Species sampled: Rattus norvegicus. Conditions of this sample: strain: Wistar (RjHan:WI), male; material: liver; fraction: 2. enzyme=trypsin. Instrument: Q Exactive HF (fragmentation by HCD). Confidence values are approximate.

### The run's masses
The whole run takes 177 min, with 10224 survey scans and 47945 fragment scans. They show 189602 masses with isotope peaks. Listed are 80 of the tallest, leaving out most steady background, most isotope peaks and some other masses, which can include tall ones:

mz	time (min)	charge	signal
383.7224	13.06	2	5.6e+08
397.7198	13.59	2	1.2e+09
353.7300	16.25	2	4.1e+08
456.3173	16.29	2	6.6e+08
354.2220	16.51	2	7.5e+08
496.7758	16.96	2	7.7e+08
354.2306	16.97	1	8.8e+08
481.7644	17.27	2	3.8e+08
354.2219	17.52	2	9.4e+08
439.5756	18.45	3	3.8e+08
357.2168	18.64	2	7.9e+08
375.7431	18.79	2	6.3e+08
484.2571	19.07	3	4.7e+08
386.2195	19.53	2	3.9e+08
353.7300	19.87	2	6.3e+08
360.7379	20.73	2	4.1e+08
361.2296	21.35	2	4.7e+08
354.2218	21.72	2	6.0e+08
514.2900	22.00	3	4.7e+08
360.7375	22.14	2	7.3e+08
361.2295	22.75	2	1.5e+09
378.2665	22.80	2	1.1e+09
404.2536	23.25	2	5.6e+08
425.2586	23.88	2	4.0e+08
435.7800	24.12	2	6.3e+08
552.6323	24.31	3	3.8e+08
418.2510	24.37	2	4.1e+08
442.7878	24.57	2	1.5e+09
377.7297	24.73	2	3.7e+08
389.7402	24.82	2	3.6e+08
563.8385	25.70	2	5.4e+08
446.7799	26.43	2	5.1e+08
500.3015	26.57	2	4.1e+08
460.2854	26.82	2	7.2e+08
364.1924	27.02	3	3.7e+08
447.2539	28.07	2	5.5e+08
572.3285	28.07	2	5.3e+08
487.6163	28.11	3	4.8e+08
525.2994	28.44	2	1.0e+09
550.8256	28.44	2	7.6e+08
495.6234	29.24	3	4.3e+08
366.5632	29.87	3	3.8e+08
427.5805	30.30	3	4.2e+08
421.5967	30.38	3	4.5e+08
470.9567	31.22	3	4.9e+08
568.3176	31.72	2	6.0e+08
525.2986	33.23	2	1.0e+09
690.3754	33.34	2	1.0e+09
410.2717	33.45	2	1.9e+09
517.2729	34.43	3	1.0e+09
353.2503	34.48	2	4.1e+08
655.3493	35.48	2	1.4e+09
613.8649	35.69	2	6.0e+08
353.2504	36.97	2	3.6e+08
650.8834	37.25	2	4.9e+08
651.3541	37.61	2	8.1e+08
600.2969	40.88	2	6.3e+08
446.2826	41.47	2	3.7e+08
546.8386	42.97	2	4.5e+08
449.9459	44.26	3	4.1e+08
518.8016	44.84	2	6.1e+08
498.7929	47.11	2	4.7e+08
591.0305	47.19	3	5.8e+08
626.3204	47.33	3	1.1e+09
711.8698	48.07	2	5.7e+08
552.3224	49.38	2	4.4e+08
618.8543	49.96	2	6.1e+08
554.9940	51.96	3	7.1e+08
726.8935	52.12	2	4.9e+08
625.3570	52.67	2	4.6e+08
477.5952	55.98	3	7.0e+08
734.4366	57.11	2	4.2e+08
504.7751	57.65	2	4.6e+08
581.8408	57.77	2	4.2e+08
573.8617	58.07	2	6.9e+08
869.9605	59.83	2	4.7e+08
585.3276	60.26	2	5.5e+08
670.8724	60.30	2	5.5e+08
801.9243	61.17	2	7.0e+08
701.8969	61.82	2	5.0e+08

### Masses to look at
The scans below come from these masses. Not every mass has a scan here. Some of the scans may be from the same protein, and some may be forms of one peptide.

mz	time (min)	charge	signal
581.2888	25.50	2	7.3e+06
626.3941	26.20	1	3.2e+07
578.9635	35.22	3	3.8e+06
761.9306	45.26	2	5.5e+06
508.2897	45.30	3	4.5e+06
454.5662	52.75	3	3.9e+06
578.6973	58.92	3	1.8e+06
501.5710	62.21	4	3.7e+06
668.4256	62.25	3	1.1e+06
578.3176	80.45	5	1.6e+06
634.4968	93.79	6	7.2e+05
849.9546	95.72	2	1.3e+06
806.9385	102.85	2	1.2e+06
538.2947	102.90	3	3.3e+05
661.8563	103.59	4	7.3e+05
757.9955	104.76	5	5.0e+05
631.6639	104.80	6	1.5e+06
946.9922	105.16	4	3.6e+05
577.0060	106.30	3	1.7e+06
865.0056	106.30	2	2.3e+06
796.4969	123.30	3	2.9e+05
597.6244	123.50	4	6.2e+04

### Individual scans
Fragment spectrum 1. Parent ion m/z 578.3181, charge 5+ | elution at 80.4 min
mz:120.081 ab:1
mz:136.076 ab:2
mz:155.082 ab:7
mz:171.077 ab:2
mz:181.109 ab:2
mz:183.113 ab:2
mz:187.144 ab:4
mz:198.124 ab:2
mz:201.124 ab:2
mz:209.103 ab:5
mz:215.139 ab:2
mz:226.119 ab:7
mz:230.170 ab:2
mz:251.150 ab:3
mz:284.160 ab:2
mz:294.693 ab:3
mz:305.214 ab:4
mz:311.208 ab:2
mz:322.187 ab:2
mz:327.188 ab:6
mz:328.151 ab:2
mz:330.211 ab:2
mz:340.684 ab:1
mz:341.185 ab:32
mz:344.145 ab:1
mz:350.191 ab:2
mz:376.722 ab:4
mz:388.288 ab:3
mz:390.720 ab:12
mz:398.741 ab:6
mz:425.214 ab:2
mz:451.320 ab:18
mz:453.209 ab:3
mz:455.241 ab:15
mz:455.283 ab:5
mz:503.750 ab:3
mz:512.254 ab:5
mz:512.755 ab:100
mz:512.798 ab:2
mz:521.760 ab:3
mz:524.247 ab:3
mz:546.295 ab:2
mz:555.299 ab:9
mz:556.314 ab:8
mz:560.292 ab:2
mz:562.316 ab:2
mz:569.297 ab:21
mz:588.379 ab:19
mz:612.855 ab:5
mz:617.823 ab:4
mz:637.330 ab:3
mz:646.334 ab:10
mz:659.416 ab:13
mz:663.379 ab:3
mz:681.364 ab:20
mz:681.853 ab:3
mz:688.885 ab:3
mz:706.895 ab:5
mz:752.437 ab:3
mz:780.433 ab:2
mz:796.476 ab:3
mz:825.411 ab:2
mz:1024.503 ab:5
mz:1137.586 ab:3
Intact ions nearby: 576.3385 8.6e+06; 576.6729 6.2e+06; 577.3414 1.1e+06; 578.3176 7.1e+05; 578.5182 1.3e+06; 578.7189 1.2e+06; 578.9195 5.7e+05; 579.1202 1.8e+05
Interpreted peaks: nothing assigned
Shortlist: none found

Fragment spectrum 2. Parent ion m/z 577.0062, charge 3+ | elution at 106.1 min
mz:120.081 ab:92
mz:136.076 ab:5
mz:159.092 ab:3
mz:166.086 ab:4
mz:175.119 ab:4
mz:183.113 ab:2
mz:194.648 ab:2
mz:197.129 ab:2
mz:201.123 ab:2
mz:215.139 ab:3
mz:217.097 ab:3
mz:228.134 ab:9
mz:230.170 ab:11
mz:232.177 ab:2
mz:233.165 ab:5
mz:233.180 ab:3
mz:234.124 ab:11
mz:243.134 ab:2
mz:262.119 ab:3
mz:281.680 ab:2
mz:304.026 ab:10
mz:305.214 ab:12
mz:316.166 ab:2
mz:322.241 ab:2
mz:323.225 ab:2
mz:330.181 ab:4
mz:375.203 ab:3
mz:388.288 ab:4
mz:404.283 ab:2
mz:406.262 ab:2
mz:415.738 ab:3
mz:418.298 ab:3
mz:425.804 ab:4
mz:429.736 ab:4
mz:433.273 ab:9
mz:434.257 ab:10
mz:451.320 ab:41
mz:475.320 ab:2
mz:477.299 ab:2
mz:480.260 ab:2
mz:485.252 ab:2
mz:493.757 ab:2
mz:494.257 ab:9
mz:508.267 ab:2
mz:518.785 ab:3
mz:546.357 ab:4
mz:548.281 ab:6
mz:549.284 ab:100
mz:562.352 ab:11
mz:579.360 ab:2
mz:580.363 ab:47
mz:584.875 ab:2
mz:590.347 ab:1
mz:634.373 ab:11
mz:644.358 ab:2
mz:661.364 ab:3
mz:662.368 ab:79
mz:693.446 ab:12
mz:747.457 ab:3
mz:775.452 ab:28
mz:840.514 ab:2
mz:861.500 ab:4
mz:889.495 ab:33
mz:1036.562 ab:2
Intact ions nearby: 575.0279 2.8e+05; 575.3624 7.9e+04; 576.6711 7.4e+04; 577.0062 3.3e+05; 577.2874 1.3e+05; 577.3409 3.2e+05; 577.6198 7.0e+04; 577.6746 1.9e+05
Interpreted peaks: 451.320 is y1; 580.363 is y2; 693.446 is y3; 840.514 is y4; 434.257 is b1; 549.284 is b2; 662.368 is b3; 775.452 is b4; 889.495 is b5; 1036.562 is b6; 562.352 is y2-H2O; 281.680 is y2-H2O++; 644.358 is b3-H2O; 406.262 is a1; 634.373 is a3; 747.457 is a4; 861.500 is a5; 215.139 is internal-LE-CO; 228.134 is internal-LN; 234.124 is internal-NF-CO; 243.134 is internal-LE; 262.119 is internal-NF; 375.203 is internal-LNF; 120.081 is imm. F; 305.214 is tag ion
Shortlist:
1. [+304.2071]-EDILNFLEK[+304.2071] - high, 99%

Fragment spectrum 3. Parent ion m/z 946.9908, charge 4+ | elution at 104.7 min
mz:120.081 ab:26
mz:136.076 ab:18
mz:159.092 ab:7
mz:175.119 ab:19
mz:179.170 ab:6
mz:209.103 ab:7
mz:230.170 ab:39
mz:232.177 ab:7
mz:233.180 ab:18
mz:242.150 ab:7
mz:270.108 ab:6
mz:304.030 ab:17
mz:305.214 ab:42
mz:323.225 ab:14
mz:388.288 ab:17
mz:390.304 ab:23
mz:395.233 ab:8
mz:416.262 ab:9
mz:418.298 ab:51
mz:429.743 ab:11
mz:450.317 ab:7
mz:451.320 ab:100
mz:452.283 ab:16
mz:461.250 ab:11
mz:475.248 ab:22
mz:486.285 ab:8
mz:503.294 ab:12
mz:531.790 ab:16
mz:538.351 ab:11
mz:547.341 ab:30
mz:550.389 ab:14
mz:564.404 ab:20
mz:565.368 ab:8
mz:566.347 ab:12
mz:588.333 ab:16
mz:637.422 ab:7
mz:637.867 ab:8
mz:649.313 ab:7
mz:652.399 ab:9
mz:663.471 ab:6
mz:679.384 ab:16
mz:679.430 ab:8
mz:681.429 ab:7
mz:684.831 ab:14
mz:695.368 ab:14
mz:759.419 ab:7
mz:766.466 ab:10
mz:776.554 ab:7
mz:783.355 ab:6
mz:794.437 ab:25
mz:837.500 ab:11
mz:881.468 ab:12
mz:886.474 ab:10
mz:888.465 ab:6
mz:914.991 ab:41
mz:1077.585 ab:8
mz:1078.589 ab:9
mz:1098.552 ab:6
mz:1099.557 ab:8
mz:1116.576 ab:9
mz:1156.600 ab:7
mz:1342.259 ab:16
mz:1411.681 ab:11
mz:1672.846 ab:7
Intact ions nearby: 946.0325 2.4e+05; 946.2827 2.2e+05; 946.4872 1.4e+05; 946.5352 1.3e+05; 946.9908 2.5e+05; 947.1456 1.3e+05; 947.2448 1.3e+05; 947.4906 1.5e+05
Interpreted peaks: 451.320 is y1; 566.347 is y2; 679.430 is y3; 766.466 is y4; 837.500 is y5; 452.283 is b1; 565.368 is b2; 652.399 is b3; 395.233 is b4++; 475.248 is b5++; 531.790 is b6++; 588.333 is b7++; 637.867 is b8++; 679.384 is b9-H2O++; 270.108 is internal-PGD; 120.081 is imm. F; 305.214 is tag ion
Shortlist:
1. [+304.2071]-FLSHC[+57.0215]LLVTLAC[+57.0215]HHPGDFTPAMHASLDK[+304.2071] via the M+1 peak - fairly high, 90%

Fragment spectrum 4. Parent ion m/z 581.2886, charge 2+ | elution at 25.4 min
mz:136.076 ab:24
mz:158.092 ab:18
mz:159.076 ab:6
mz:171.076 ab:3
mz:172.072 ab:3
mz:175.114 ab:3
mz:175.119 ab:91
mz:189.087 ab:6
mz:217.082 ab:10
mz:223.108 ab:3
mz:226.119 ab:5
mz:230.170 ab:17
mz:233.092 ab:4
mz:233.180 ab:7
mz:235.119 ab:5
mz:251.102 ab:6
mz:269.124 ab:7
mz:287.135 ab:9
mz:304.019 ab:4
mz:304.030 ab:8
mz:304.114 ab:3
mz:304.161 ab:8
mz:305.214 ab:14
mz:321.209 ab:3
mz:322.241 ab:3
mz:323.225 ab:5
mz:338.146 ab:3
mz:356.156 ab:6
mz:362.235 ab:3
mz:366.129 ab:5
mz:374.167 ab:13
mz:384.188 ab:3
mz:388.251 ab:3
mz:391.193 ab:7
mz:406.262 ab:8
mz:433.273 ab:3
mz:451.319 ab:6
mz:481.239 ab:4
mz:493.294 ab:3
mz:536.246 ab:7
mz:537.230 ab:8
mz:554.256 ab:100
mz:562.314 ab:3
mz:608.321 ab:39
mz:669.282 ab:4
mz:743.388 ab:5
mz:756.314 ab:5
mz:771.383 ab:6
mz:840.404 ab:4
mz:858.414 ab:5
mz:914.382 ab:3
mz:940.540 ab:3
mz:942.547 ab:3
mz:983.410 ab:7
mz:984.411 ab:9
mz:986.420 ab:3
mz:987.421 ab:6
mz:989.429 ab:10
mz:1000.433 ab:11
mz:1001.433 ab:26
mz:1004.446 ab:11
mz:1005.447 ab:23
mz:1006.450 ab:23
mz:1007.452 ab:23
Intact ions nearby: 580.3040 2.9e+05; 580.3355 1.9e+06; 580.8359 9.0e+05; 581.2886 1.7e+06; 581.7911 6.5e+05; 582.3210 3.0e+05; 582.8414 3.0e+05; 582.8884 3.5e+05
Interpreted peaks: 175.119 is y1; 304.161 is y2; 391.193 is y3; 554.256 is y4; 669.282 is y5; 756.314 is y6; 406.262 is b1; 493.294 is b2; 608.321 is b3; 771.383 is b4; 858.414 is b5; 158.092 is y1-NH3; 287.135 is y2-NH3; 374.167 is y3-NH3; 536.246 is y4-H2O; 537.230 is y4-NH3; 840.404 is b5-H2O; 743.388 is a4; 189.087 is internal-SE-CO; 217.082 is internal-SE; 223.108 is internal-YS-CO; 233.092 is internal-YS-H2O; 251.102 is internal-YS; 366.129 is internal-SDY; 136.076 is imm. Y; 305.214 is tag ion
Shortlist:
1. [+304.2071]-TSDYSER - high, 99%

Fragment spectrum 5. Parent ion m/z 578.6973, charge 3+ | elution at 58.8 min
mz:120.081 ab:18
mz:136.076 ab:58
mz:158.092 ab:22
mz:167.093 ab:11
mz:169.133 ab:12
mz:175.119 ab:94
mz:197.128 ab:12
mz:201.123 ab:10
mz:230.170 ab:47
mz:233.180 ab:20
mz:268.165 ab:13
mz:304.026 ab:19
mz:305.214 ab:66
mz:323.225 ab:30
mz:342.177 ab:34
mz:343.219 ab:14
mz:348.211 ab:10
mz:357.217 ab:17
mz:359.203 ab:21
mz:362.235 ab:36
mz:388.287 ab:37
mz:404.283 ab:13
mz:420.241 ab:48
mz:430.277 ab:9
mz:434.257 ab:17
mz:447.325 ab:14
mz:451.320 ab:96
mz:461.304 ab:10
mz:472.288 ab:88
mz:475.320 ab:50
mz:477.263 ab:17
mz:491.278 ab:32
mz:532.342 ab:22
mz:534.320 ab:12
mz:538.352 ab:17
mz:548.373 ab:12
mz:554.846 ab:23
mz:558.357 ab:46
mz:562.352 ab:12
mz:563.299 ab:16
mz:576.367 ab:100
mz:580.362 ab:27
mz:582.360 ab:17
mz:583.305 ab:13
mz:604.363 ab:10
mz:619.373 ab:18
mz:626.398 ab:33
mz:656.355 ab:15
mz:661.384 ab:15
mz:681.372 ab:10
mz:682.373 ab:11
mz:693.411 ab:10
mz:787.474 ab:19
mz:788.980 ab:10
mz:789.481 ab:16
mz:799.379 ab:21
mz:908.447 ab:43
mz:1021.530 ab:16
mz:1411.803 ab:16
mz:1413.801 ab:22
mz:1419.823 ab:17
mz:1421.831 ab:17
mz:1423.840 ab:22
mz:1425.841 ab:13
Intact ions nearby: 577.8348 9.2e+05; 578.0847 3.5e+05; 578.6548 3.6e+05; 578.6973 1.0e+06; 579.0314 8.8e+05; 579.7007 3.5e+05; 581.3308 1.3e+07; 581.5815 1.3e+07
Interpreted peaks: 175.119 is y1; 430.277 is y4; 626.398 is y6; 434.257 is b1; 563.299 is b2; 554.846 is b4++; 158.092 is y1-NH3; 305.214 is tag ion
Shortlist:
1. [+304.2071]-EELK[+304.2071]PVALAR - fairly high, 90%
Probable second peptide in the scan: [+304.2071]-GITHIGYTDLPSR, charge 3, m/z 578.66; its peaks: 359.203 is y3; 472.288 is y4; 475.320 is b2; 576.367 is b3; 908.447 is y8; 1021.530 is y9

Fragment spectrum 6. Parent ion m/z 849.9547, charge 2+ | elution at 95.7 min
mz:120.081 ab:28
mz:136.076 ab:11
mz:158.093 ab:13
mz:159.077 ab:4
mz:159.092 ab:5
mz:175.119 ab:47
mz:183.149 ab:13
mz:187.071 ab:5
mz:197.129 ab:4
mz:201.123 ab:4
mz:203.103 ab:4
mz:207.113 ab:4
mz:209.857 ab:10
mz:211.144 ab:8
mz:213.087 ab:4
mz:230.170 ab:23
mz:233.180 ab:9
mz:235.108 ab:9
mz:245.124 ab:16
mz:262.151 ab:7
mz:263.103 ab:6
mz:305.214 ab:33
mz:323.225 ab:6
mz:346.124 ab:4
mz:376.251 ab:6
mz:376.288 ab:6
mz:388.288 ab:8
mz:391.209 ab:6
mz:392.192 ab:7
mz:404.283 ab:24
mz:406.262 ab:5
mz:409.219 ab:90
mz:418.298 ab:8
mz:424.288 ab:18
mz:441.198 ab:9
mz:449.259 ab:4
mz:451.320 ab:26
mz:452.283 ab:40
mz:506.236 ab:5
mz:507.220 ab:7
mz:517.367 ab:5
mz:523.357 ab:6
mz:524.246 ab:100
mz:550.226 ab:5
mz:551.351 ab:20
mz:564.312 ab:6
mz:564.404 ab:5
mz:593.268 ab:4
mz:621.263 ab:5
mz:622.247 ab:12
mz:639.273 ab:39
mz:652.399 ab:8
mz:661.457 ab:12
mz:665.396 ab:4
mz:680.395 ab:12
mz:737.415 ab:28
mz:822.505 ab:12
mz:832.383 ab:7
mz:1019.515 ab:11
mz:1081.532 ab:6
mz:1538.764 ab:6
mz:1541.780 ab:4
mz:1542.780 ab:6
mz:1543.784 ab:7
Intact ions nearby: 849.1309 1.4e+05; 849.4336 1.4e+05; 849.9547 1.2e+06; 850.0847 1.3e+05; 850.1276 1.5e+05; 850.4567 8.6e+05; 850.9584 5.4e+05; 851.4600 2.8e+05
Interpreted peaks: nothing assigned
Shortlist: none found

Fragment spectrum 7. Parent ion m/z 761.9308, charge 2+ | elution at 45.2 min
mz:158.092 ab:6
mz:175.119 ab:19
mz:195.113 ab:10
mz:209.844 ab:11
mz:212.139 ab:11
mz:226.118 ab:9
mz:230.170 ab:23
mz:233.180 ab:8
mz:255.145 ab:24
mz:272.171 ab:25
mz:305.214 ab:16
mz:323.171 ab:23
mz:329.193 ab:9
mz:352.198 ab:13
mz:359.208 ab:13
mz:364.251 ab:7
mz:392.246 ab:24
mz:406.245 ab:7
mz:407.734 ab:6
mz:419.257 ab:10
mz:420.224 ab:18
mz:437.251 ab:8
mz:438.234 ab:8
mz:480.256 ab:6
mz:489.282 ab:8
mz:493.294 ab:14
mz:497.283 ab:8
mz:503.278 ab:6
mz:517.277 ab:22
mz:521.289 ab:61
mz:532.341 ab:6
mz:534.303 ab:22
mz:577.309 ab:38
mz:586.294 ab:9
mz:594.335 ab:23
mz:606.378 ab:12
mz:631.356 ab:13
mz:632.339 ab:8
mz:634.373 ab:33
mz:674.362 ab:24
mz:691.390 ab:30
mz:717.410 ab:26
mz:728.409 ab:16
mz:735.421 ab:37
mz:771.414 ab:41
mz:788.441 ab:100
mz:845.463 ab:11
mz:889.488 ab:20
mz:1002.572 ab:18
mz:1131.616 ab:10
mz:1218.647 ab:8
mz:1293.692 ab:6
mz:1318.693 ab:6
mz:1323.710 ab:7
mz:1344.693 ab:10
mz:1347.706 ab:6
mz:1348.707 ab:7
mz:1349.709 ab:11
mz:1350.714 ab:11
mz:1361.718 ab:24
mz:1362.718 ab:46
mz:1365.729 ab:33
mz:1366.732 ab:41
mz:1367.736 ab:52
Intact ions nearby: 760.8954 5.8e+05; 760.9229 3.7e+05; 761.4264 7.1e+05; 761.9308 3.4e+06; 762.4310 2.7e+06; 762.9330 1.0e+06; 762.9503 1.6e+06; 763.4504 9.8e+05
Interpreted peaks: 175.119 is y1; 272.171 is y2; 497.283 is y4; 594.335 is y5; 691.390 is y6; 788.441 is y7; 889.488 is y8; 1002.572 is y9; 1131.616 is y10; 392.246 is b1; 521.289 is b2; 634.373 is b3; 735.421 is b4; 158.092 is y1-NH3; 255.145 is y2-NH3; 480.256 is y4-NH3; 577.309 is y5-NH3; 674.362 is y6-NH3; 771.414 is y7-NH3; 503.278 is b2-H2O; 717.410 is b4-H2O; 364.251 is a1; 493.294 is a2; 606.378 is a3; 195.113 is internal-PP; 226.118 is internal-PQ; 323.171 is internal-PPQ; 420.224 is internal-PPPQ; 517.277 is internal-PPPPQ; 305.214 is tag ion
Shortlist:
1. [+304.2071]-SEITPPPPQPR - high, 99%

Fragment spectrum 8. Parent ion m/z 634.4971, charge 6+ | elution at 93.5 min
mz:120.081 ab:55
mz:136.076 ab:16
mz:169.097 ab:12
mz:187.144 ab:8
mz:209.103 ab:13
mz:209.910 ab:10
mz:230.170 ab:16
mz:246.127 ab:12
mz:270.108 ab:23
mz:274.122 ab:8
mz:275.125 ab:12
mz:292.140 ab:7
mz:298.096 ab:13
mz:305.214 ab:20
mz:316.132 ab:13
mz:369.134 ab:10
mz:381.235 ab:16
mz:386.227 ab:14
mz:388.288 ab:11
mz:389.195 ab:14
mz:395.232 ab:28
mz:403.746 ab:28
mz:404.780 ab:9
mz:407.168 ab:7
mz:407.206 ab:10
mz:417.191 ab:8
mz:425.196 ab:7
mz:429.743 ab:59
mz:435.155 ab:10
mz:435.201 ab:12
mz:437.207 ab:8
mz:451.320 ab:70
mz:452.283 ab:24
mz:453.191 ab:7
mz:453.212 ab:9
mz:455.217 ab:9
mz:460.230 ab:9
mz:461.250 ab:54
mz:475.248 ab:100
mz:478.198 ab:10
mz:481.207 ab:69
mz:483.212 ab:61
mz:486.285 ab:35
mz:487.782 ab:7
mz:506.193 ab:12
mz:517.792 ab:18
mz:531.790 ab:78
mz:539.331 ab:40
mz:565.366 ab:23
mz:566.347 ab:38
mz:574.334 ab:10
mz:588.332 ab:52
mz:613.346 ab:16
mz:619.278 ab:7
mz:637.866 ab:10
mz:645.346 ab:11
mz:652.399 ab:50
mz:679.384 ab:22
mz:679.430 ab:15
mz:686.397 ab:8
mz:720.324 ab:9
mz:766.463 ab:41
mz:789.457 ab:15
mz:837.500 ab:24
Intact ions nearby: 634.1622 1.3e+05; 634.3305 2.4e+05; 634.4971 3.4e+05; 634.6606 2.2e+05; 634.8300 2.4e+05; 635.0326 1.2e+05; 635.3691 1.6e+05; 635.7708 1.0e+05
Interpreted peaks: 451.320 is y1; 566.347 is y2; 679.430 is y3; 766.463 is y4; 837.500 is y5; 487.782 is y6++; 645.346 is y9++; 452.283 is b1; 565.366 is b2; 652.399 is b3; 789.457 is b4; 395.232 is b4++; 475.248 is b5++; 531.790 is b6++; 588.332 is b7++; 637.866 is b8++; 613.346 is y9-CH4SO++; 386.227 is b4-H2O++; 679.384 is b9-H2O++; 169.097 is internal-PA; 209.103 is internal-HA; 246.127 is internal-C[+57.0215]L-CO; 270.108 is internal-PGD; 274.122 is internal-C[+57.0215]L; 275.125 is internal-HH; 292.140 is internal-HPG; 298.096 is internal-HC[+57.0215]; 316.132 is internal-PAM[+15.9949]; 369.134 is internal-AC[+57.0215]H; 407.168 is internal-HPGD; 435.155 is internal-C[+57.0215]HH; 453.191 is internal-PAM[+15.9949]H; 506.193 is internal-AC[+57.0215]HH; 120.081 is imm. F; 305.214 is tag ion
Shortlist:
1. [+304.2071]-FLSHC[+57.0215]LLVTLAC[+57.0215]HHPGDFTPAM[+15.9949]HASLDK[+304.2071] via the M+2 peak - high, 98%

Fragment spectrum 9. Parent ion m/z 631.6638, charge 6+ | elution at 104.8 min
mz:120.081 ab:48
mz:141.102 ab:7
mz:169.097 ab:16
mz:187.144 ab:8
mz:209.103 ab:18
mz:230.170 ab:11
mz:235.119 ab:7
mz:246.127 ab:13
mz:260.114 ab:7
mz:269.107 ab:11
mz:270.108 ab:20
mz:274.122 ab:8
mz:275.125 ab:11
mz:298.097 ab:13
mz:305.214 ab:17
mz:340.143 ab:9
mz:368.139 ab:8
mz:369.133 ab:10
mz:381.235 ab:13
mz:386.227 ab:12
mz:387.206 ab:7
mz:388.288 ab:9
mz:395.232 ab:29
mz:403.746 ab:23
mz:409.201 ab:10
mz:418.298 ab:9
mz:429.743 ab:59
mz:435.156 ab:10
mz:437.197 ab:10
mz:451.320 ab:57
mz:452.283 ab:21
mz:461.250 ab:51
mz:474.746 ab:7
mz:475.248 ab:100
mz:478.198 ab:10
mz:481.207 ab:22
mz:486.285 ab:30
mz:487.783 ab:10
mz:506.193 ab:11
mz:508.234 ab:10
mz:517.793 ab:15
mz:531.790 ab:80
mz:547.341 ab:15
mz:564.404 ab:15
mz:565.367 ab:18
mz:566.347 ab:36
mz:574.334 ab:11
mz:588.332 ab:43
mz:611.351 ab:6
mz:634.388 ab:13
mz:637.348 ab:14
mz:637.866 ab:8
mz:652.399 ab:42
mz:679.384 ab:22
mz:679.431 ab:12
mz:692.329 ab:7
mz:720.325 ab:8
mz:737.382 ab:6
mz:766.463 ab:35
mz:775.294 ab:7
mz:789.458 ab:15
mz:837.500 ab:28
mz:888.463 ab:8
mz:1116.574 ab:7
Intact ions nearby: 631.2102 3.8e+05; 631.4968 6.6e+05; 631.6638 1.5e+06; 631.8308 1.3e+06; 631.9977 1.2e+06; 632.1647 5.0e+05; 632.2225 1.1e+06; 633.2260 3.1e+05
Interpreted peaks: 451.320 is y1; 566.347 is y2; 679.431 is y3; 766.463 is y4; 837.500 is y5; 487.783 is y6++; 637.348 is y9++; 452.283 is b1; 565.367 is b2; 652.399 is b3; 789.458 is b4; 395.232 is b4++; 475.248 is b5++; 531.790 is b6++; 588.332 is b7++; 637.866 is b8++; 634.388 is b3-H2O; 386.227 is b4-H2O++; 679.384 is b9-H2O++; 141.102 is internal-PA-CO; 169.097 is internal-PA; 209.103 is internal-HA; 235.119 is internal-HP; 246.127 is internal-C[+57.0215]L-CO; 269.107 is internal-MH; 270.108 is internal-PGD; 274.122 is internal-C[+57.0215]L; 275.125 is internal-HH; 298.097 is internal-HC[+57.0215]; 340.143 is internal-AMH; 369.133 is internal-AC[+57.0215]H; 387.206 is internal-C[+57.0215]LL; 435.156 is internal-C[+57.0215]HH; 437.197 is internal-PAMH; 506.193 is internal-AC[+57.0215]HH; 508.234 is internal-PAMHA; 120.081 is imm. F; 305.214 is tag ion
Shortlist:
1. [+304.2071]-FLSHC[+57.0215]LLVTLAC[+57.0215]HHPGDFTPAMHASLDK[+304.2071] via the M+1 peak - high, 99%

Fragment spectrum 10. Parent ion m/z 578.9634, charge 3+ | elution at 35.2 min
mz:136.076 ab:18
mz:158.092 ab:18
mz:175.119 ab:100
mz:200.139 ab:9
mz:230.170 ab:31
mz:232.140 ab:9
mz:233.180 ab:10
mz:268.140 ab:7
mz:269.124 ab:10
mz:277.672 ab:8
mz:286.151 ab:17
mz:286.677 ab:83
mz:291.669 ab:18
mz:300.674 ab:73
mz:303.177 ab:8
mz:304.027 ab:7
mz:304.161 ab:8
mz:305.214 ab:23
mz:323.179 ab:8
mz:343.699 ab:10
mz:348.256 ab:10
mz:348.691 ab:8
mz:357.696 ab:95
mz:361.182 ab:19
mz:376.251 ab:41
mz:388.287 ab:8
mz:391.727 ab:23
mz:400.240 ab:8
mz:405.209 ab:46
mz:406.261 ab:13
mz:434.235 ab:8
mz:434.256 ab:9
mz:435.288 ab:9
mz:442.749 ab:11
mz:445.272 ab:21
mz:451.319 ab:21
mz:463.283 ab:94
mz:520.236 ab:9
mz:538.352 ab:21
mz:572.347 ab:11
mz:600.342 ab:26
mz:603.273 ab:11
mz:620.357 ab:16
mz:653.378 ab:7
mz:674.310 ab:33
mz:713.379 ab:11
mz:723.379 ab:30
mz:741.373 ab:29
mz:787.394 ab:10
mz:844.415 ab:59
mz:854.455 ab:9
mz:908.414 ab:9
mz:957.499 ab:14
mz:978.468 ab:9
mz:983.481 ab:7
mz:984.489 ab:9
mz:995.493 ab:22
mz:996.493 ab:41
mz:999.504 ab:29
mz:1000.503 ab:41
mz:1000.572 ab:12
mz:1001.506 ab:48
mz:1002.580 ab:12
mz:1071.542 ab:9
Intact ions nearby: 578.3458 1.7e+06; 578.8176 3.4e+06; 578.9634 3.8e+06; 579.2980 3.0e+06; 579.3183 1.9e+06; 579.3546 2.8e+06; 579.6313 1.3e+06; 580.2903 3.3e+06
Interpreted peaks: 175.119 is y1; 304.161 is y2; 405.209 is y3; 520.236 is y4; 908.414 is y8; 376.251 is b1; 463.283 is b2; 600.342 is b3; 300.674 is b3++; 357.696 is b4++; 442.749 is b6++; 158.092 is y1-NH3; 286.151 is y2-H2O; 603.273 is y5-CH4SO; 674.310 is y6-CH4SO; 787.394 is y7-CH4SO; 844.415 is y8-CH4SO; 957.499 is y9-CH4SO; 1071.542 is y10-CH4SO; 445.272 is b2-H2O; 291.669 is b3-H2O++; 348.691 is b4-H2O++; 434.235 is b6-NH3++; 348.256 is a1; 435.288 is a2; 572.347 is a3; 305.214 is tag ion
Shortlist:
1. [+304.2071]-ASHNIGIAM[+15.9949]DTER - high, 99%

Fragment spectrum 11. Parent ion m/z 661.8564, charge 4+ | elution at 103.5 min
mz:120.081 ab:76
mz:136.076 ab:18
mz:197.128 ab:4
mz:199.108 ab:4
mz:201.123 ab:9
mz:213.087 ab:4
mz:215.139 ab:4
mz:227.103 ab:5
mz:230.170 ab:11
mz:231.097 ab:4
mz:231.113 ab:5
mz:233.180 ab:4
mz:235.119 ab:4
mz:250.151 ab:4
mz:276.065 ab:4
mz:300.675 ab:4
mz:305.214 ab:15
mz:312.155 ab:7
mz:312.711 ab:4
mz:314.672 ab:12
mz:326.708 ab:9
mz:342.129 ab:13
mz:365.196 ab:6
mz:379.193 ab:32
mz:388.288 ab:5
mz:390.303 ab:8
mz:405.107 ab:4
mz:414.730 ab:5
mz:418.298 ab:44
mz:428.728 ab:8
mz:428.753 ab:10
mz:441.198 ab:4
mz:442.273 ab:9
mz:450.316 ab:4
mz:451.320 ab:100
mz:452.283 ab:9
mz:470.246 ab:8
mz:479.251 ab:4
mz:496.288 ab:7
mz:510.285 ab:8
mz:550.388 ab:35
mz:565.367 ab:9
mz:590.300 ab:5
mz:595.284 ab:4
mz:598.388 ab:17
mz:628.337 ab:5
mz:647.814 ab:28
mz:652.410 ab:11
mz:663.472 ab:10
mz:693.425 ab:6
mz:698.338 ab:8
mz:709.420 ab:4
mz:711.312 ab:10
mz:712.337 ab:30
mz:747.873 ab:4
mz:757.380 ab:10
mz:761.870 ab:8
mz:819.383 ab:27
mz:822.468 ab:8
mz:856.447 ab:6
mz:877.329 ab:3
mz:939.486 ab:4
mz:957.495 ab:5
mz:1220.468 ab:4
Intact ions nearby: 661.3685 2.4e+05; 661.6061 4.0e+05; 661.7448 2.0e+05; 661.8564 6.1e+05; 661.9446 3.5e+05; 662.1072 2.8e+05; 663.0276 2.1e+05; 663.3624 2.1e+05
Interpreted peaks: 451.320 is y1; 550.388 is y2; 663.472 is y3; 418.298 is b1; 652.410 is b3; 326.708 is b3++; 428.753 is b5++; 510.285 is b6++; 590.300 is b7++; 647.814 is b8++; 712.337 is b9++; 761.870 is b10++; 819.383 is b11++; 390.303 is a1; 197.128 is internal-LT-H2O; 213.087 is internal-TE-H2O; 215.139 is internal-LT; 231.097 is internal-TE; 235.119 is internal-PH; 276.065 is internal-C[+57.0215]D; 405.107 is internal-C[+57.0215]DE; 120.081 is imm. F; 136.076 is imm. Y; 305.214 is tag ion
Shortlist:
1. [+304.2071]-IPHFGYC[+57.0215]DEVDLTELVK[+304.2071] via the M+1 peak - high, 99%

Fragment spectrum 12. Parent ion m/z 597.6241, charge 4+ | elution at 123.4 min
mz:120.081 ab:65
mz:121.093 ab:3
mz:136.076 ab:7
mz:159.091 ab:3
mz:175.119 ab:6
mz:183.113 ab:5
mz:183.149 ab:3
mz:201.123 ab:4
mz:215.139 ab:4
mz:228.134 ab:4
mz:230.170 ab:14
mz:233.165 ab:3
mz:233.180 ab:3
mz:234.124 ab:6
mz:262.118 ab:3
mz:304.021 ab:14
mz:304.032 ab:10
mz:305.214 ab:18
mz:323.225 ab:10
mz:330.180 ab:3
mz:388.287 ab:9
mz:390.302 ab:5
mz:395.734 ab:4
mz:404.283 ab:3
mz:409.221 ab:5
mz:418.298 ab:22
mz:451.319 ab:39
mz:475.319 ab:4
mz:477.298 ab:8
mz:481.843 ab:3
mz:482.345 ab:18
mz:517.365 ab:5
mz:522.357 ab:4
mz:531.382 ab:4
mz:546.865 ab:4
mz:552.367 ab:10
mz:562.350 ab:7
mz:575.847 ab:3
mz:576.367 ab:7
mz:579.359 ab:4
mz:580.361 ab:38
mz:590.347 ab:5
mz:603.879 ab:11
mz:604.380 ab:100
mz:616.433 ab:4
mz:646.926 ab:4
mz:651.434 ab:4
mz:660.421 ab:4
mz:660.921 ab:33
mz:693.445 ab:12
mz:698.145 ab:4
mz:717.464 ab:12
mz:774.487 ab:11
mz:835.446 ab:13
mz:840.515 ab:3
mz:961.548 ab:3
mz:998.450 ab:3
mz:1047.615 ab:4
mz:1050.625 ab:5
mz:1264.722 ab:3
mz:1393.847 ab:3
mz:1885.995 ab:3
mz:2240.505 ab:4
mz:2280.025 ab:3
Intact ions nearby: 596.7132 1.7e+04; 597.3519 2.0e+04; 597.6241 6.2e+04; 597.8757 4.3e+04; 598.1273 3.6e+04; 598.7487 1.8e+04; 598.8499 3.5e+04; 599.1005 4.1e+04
Relative to scan 2, the neutral mass is about 658.47 Da heavier. Recurring here: scan 2's y1, y2, y3 and y4.
Interpreted peaks: 451.319 is y1; 580.361 is y2; 693.445 is y3; 840.515 is y4; 418.298 is b1; 531.382 is b2; 482.345 is b3++; 546.865 is b4++; 604.380 is b5++; 660.921 is b6++; 717.464 is b7++; 774.487 is b8++; 562.350 is y2-H2O; 390.302 is a1; 228.134 is internal-LN; 234.124 is internal-NF-CO; 262.118 is internal-NF; 120.081 is imm. F; 305.214 is tag ion
Shortlist:
1. [+304.2071]-ILK[+304.2071]EDILNFLEK[+304.2071] - high, 99%

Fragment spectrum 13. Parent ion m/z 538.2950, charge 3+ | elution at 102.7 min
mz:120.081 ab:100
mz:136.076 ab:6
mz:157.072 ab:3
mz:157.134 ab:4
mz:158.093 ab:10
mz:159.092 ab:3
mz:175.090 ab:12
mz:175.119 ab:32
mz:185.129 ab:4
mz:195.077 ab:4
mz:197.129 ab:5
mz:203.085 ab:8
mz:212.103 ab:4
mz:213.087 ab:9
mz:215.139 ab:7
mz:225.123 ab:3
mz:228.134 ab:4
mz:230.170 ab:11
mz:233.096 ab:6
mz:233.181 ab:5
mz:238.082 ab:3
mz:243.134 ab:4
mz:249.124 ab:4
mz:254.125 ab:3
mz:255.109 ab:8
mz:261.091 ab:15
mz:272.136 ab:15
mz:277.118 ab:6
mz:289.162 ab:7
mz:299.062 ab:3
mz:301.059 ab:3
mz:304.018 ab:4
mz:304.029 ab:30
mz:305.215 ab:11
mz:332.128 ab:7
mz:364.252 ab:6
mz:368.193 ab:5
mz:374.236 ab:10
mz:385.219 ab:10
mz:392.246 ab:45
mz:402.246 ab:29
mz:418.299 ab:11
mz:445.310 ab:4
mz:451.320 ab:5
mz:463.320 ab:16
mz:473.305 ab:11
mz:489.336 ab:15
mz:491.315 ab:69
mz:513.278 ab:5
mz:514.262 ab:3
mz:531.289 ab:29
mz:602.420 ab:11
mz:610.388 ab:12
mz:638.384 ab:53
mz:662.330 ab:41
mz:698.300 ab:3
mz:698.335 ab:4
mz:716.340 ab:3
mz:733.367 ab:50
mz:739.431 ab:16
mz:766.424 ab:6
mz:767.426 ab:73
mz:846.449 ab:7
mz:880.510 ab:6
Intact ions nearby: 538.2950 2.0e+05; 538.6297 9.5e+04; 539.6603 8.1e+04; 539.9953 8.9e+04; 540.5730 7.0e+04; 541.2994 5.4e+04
Interpreted peaks: 175.119 is y1; 289.162 is y2; 402.246 is y3; 531.289 is y4; 662.330 is y5; 733.367 is y6; 846.449 is y7; 392.246 is b1; 491.315 is b2; 638.384 is b3; 767.426 is b4; 880.510 is b5; 158.093 is y1-NH3; 272.136 is y2-NH3; 385.219 is y3-NH3; 513.278 is y4-H2O; 514.262 is y4-NH3; 716.340 is y6-NH3; 473.305 is b2-H2O; 364.252 is a1; 463.320 is a2; 610.388 is a3; 739.431 is a4; 157.134 is internal-IA-CO; 175.090 is internal-AM-CO; 185.129 is internal-IA; 203.085 is internal-AM; 215.139 is internal-EI-CO; 225.123 is internal-EI-H2O; 228.134 is internal-LN; 233.096 is internal-ME-CO; 243.134 is internal-EI; 249.124 is internal-FE-CO; 261.091 is internal-ME; 277.118 is internal-FE; 332.128 is internal-AME; 120.081 is imm. F; 305.215 is tag ion
Shortlist:
1. [+304.2071]-SVFEIAMELNR - high, 99%

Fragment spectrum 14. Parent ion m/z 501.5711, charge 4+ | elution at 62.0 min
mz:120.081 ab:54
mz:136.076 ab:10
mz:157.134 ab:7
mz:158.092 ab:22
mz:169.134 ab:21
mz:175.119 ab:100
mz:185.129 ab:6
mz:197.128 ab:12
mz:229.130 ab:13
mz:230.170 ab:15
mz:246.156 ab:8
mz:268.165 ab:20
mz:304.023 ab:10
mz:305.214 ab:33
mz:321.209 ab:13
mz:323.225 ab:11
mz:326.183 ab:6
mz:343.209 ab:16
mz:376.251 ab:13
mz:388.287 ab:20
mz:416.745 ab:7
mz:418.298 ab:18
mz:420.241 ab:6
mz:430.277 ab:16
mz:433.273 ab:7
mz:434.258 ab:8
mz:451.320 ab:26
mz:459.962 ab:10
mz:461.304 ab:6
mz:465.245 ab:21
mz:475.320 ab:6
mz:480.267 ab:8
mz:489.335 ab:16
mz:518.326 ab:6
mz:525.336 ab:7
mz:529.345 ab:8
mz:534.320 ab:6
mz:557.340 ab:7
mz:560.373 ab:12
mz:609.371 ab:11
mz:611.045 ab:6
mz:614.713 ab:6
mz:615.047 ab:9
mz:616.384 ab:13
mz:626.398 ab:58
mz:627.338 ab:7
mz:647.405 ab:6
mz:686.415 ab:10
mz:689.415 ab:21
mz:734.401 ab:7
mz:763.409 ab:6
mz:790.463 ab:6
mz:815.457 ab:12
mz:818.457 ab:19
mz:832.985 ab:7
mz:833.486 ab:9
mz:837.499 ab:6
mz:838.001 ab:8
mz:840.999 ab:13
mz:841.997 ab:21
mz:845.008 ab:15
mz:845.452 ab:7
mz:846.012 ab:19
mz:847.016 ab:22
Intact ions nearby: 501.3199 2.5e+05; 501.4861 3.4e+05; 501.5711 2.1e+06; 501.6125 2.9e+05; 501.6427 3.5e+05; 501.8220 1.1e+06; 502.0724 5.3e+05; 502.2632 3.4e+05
Against scan 5, the neutral mass is about 269.19 Da heavier. The peaks in common include scan 5's y1, y4 and y6.
Interpreted peaks: 175.119 is y1; 246.156 is y2; 430.277 is y4; 529.345 is y5; 626.398 is y6; 418.298 is b1; 416.745 is b4++; 459.962 is b6+++; 525.336 is b8+++; 158.092 is y1-NH3; 229.130 is y2-NH3; 609.371 is y6-NH3; 686.415 is b3-NH3; 815.457 is b4-NH3; 268.165 is internal-PVA; 305.214 is tag ion
Shortlist:
1. [+304.2071]-LREELK[+304.2071]PVALAR - high, 99%

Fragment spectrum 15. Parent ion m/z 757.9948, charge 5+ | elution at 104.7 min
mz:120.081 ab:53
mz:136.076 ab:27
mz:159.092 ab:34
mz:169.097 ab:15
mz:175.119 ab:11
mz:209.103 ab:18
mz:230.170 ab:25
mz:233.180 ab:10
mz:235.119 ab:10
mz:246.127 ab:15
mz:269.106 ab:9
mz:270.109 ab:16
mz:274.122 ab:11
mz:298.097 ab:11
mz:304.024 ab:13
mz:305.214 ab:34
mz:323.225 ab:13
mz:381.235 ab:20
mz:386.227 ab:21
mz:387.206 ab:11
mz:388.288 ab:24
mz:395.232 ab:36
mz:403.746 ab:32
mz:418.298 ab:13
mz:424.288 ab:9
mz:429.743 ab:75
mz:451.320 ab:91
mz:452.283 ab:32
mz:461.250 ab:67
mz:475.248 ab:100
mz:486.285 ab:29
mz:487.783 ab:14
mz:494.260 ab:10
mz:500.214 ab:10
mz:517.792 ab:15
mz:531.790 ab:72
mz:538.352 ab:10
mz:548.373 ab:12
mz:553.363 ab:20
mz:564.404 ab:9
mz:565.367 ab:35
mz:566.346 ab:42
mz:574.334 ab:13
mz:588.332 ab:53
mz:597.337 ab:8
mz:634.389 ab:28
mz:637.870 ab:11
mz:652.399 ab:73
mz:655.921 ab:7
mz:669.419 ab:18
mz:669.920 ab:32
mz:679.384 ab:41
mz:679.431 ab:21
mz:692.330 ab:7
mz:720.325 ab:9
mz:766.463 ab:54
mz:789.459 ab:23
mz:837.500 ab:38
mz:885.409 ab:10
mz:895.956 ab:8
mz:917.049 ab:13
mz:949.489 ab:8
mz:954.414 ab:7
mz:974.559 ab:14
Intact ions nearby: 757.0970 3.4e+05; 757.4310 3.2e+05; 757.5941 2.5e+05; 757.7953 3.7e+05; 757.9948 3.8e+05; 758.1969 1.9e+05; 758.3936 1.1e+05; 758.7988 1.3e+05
Interpreted peaks: 451.320 is y1; 566.346 is y2; 679.431 is y3; 766.463 is y4; 837.500 is y5; 974.559 is y6; 487.783 is y6++; 895.956 is y14++; 452.283 is b1; 565.367 is b2; 652.399 is b3; 789.459 is b4; 395.232 is b4++; 949.489 is b5; 475.248 is b5++; 531.790 is b6++; 588.332 is b7++; 637.870 is b8++; 634.389 is b3-H2O; 386.227 is b4-H2O++; 679.384 is b9-H2O++; 424.288 is a1; 169.097 is internal-PA; 209.103 is internal-HA; 235.119 is internal-HP; 246.127 is internal-C[+57.0215]L-CO; 269.106 is internal-MH; 270.109 is internal-PGD; 274.122 is internal-C[+57.0215]L; 298.097 is internal-HC[+57.0215]; 387.206 is internal-C[+57.0215]LL; 120.081 is imm. F; 305.214 is tag ion
Shortlist:
1. [+304.2071]-FLSHC[+57.0215]LLVTLAC[+57.0215]HHPGDFTPAMHASLDK[+304.2071] via the M+2 peak - high, 99%

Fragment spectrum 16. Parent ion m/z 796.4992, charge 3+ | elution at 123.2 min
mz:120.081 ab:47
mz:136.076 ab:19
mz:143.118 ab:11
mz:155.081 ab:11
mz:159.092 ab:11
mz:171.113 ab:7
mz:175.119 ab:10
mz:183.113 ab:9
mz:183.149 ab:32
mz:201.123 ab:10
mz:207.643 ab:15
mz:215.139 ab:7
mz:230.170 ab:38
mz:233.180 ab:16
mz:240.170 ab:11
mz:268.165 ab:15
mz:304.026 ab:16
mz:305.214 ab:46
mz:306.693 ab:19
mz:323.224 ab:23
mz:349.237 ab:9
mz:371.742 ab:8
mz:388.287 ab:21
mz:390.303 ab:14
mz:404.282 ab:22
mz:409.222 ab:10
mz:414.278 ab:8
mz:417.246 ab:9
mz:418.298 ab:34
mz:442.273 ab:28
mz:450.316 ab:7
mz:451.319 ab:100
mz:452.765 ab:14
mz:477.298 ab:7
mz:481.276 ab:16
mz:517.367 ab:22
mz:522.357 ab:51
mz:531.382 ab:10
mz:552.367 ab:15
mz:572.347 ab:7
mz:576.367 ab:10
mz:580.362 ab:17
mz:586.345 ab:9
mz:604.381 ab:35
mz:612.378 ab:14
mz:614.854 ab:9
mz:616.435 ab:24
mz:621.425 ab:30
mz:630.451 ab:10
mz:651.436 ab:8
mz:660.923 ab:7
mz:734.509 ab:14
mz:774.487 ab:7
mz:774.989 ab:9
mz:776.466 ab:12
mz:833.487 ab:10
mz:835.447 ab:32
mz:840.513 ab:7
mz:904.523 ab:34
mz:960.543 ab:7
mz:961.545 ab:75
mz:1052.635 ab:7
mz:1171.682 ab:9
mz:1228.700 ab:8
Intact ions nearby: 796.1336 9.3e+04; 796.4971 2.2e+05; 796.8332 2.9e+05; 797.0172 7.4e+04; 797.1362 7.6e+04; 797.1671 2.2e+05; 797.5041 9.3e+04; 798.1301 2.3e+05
The same neutral mass as scan 12, at another charge and at about the same time. The peaks in common include scan 12's b1, b2, b5++, b6++, b8++, y1, y2 and y4.
Interpreted peaks: 451.319 is y1; 580.362 is y2; 840.513 is y4; 418.298 is b1; 531.382 is b2; 604.381 is b5++; 660.923 is b6++; 774.487 is b8++; 390.303 is a1; 120.081 is imm. F; 305.214 is tag ion; 774.989 is b8++ isotope
Shortlist:
1. [+304.2071]-ILK[+304.2071]EDILNFLEK[+304.2071] - high, 98%

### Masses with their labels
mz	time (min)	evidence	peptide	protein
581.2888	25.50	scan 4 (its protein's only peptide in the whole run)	[+304.2071]-TSDYSER	Ugt2b34l1 (rests on one peptide)
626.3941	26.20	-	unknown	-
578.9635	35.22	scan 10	[+304.2071]-ASHNIGIAM[+15.9949]DTER	Dbt
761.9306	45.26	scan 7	[+304.2071]-SEITPPPPQPR	Dbt
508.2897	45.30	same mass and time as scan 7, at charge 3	[+304.2071]-SEITPPPPQPR	Dbt
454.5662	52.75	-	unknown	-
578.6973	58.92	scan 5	[+304.2071]-EELK[+304.2071]PVALAR	Dbt
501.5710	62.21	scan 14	[+304.2071]-LREELK[+304.2071]PVALAR	Dbt
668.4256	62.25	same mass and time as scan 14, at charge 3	[+304.2071]-LREELK[+304.2071]PVALAR	Dbt
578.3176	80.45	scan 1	unknown	-
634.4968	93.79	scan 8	[+304.2071]-FLSHC[+57.0215]LLVTLAC[+57.0215]HHPGDFTPAM[+15.9949]HASLDK[+304.2071] via the M+2 peak	Hba1 (or a close relative)
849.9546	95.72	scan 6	unknown	-
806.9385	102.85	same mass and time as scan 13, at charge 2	[+304.2071]-SVFEIAMELNR	Dbt
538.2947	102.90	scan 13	[+304.2071]-SVFEIAMELNR	Dbt
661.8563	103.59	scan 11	[+304.2071]-IPHFGYC[+57.0215]DEVDLTELVK[+304.2071] via the M+1 peak	Dbt
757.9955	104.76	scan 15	[+304.2071]-FLSHC[+57.0215]LLVTLAC[+57.0215]HHPGDFTPAMHASLDK[+304.2071] via the M+2 peak	Hba1 (or a close relative)
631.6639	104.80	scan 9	[+304.2071]-FLSHC[+57.0215]LLVTLAC[+57.0215]HHPGDFTPAMHASLDK[+304.2071] via the M+1 peak	Hba1 (or a close relative)
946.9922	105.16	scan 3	[+304.2071]-FLSHC[+57.0215]LLVTLAC[+57.0215]HHPGDFTPAMHASLDK[+304.2071] via the M+1 peak	Hba1 (or a close relative)
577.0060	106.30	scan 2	[+304.2071]-EDILNFLEK[+304.2071]	Dbt
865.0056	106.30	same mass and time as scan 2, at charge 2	[+304.2071]-EDILNFLEK[+304.2071]	Dbt
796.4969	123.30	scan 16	[+304.2071]-ILK[+304.2071]EDILNFLEK[+304.2071]	Dbt
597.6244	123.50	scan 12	[+304.2071]-ILK[+304.2071]EDILNFLEK[+304.2071]	Dbt

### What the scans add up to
- Scans 2, 5, 7, 10, 11, 12, 13, 14 and 16: 8 peptides of Dihydrolipoamide acetyltransferase component of pyruvate dehydrogenase complex (Dbt, F7EMY8). These scans cover residues 200-211, 223-233, 273-301, 340-352 and 366-376 of its 482 residues.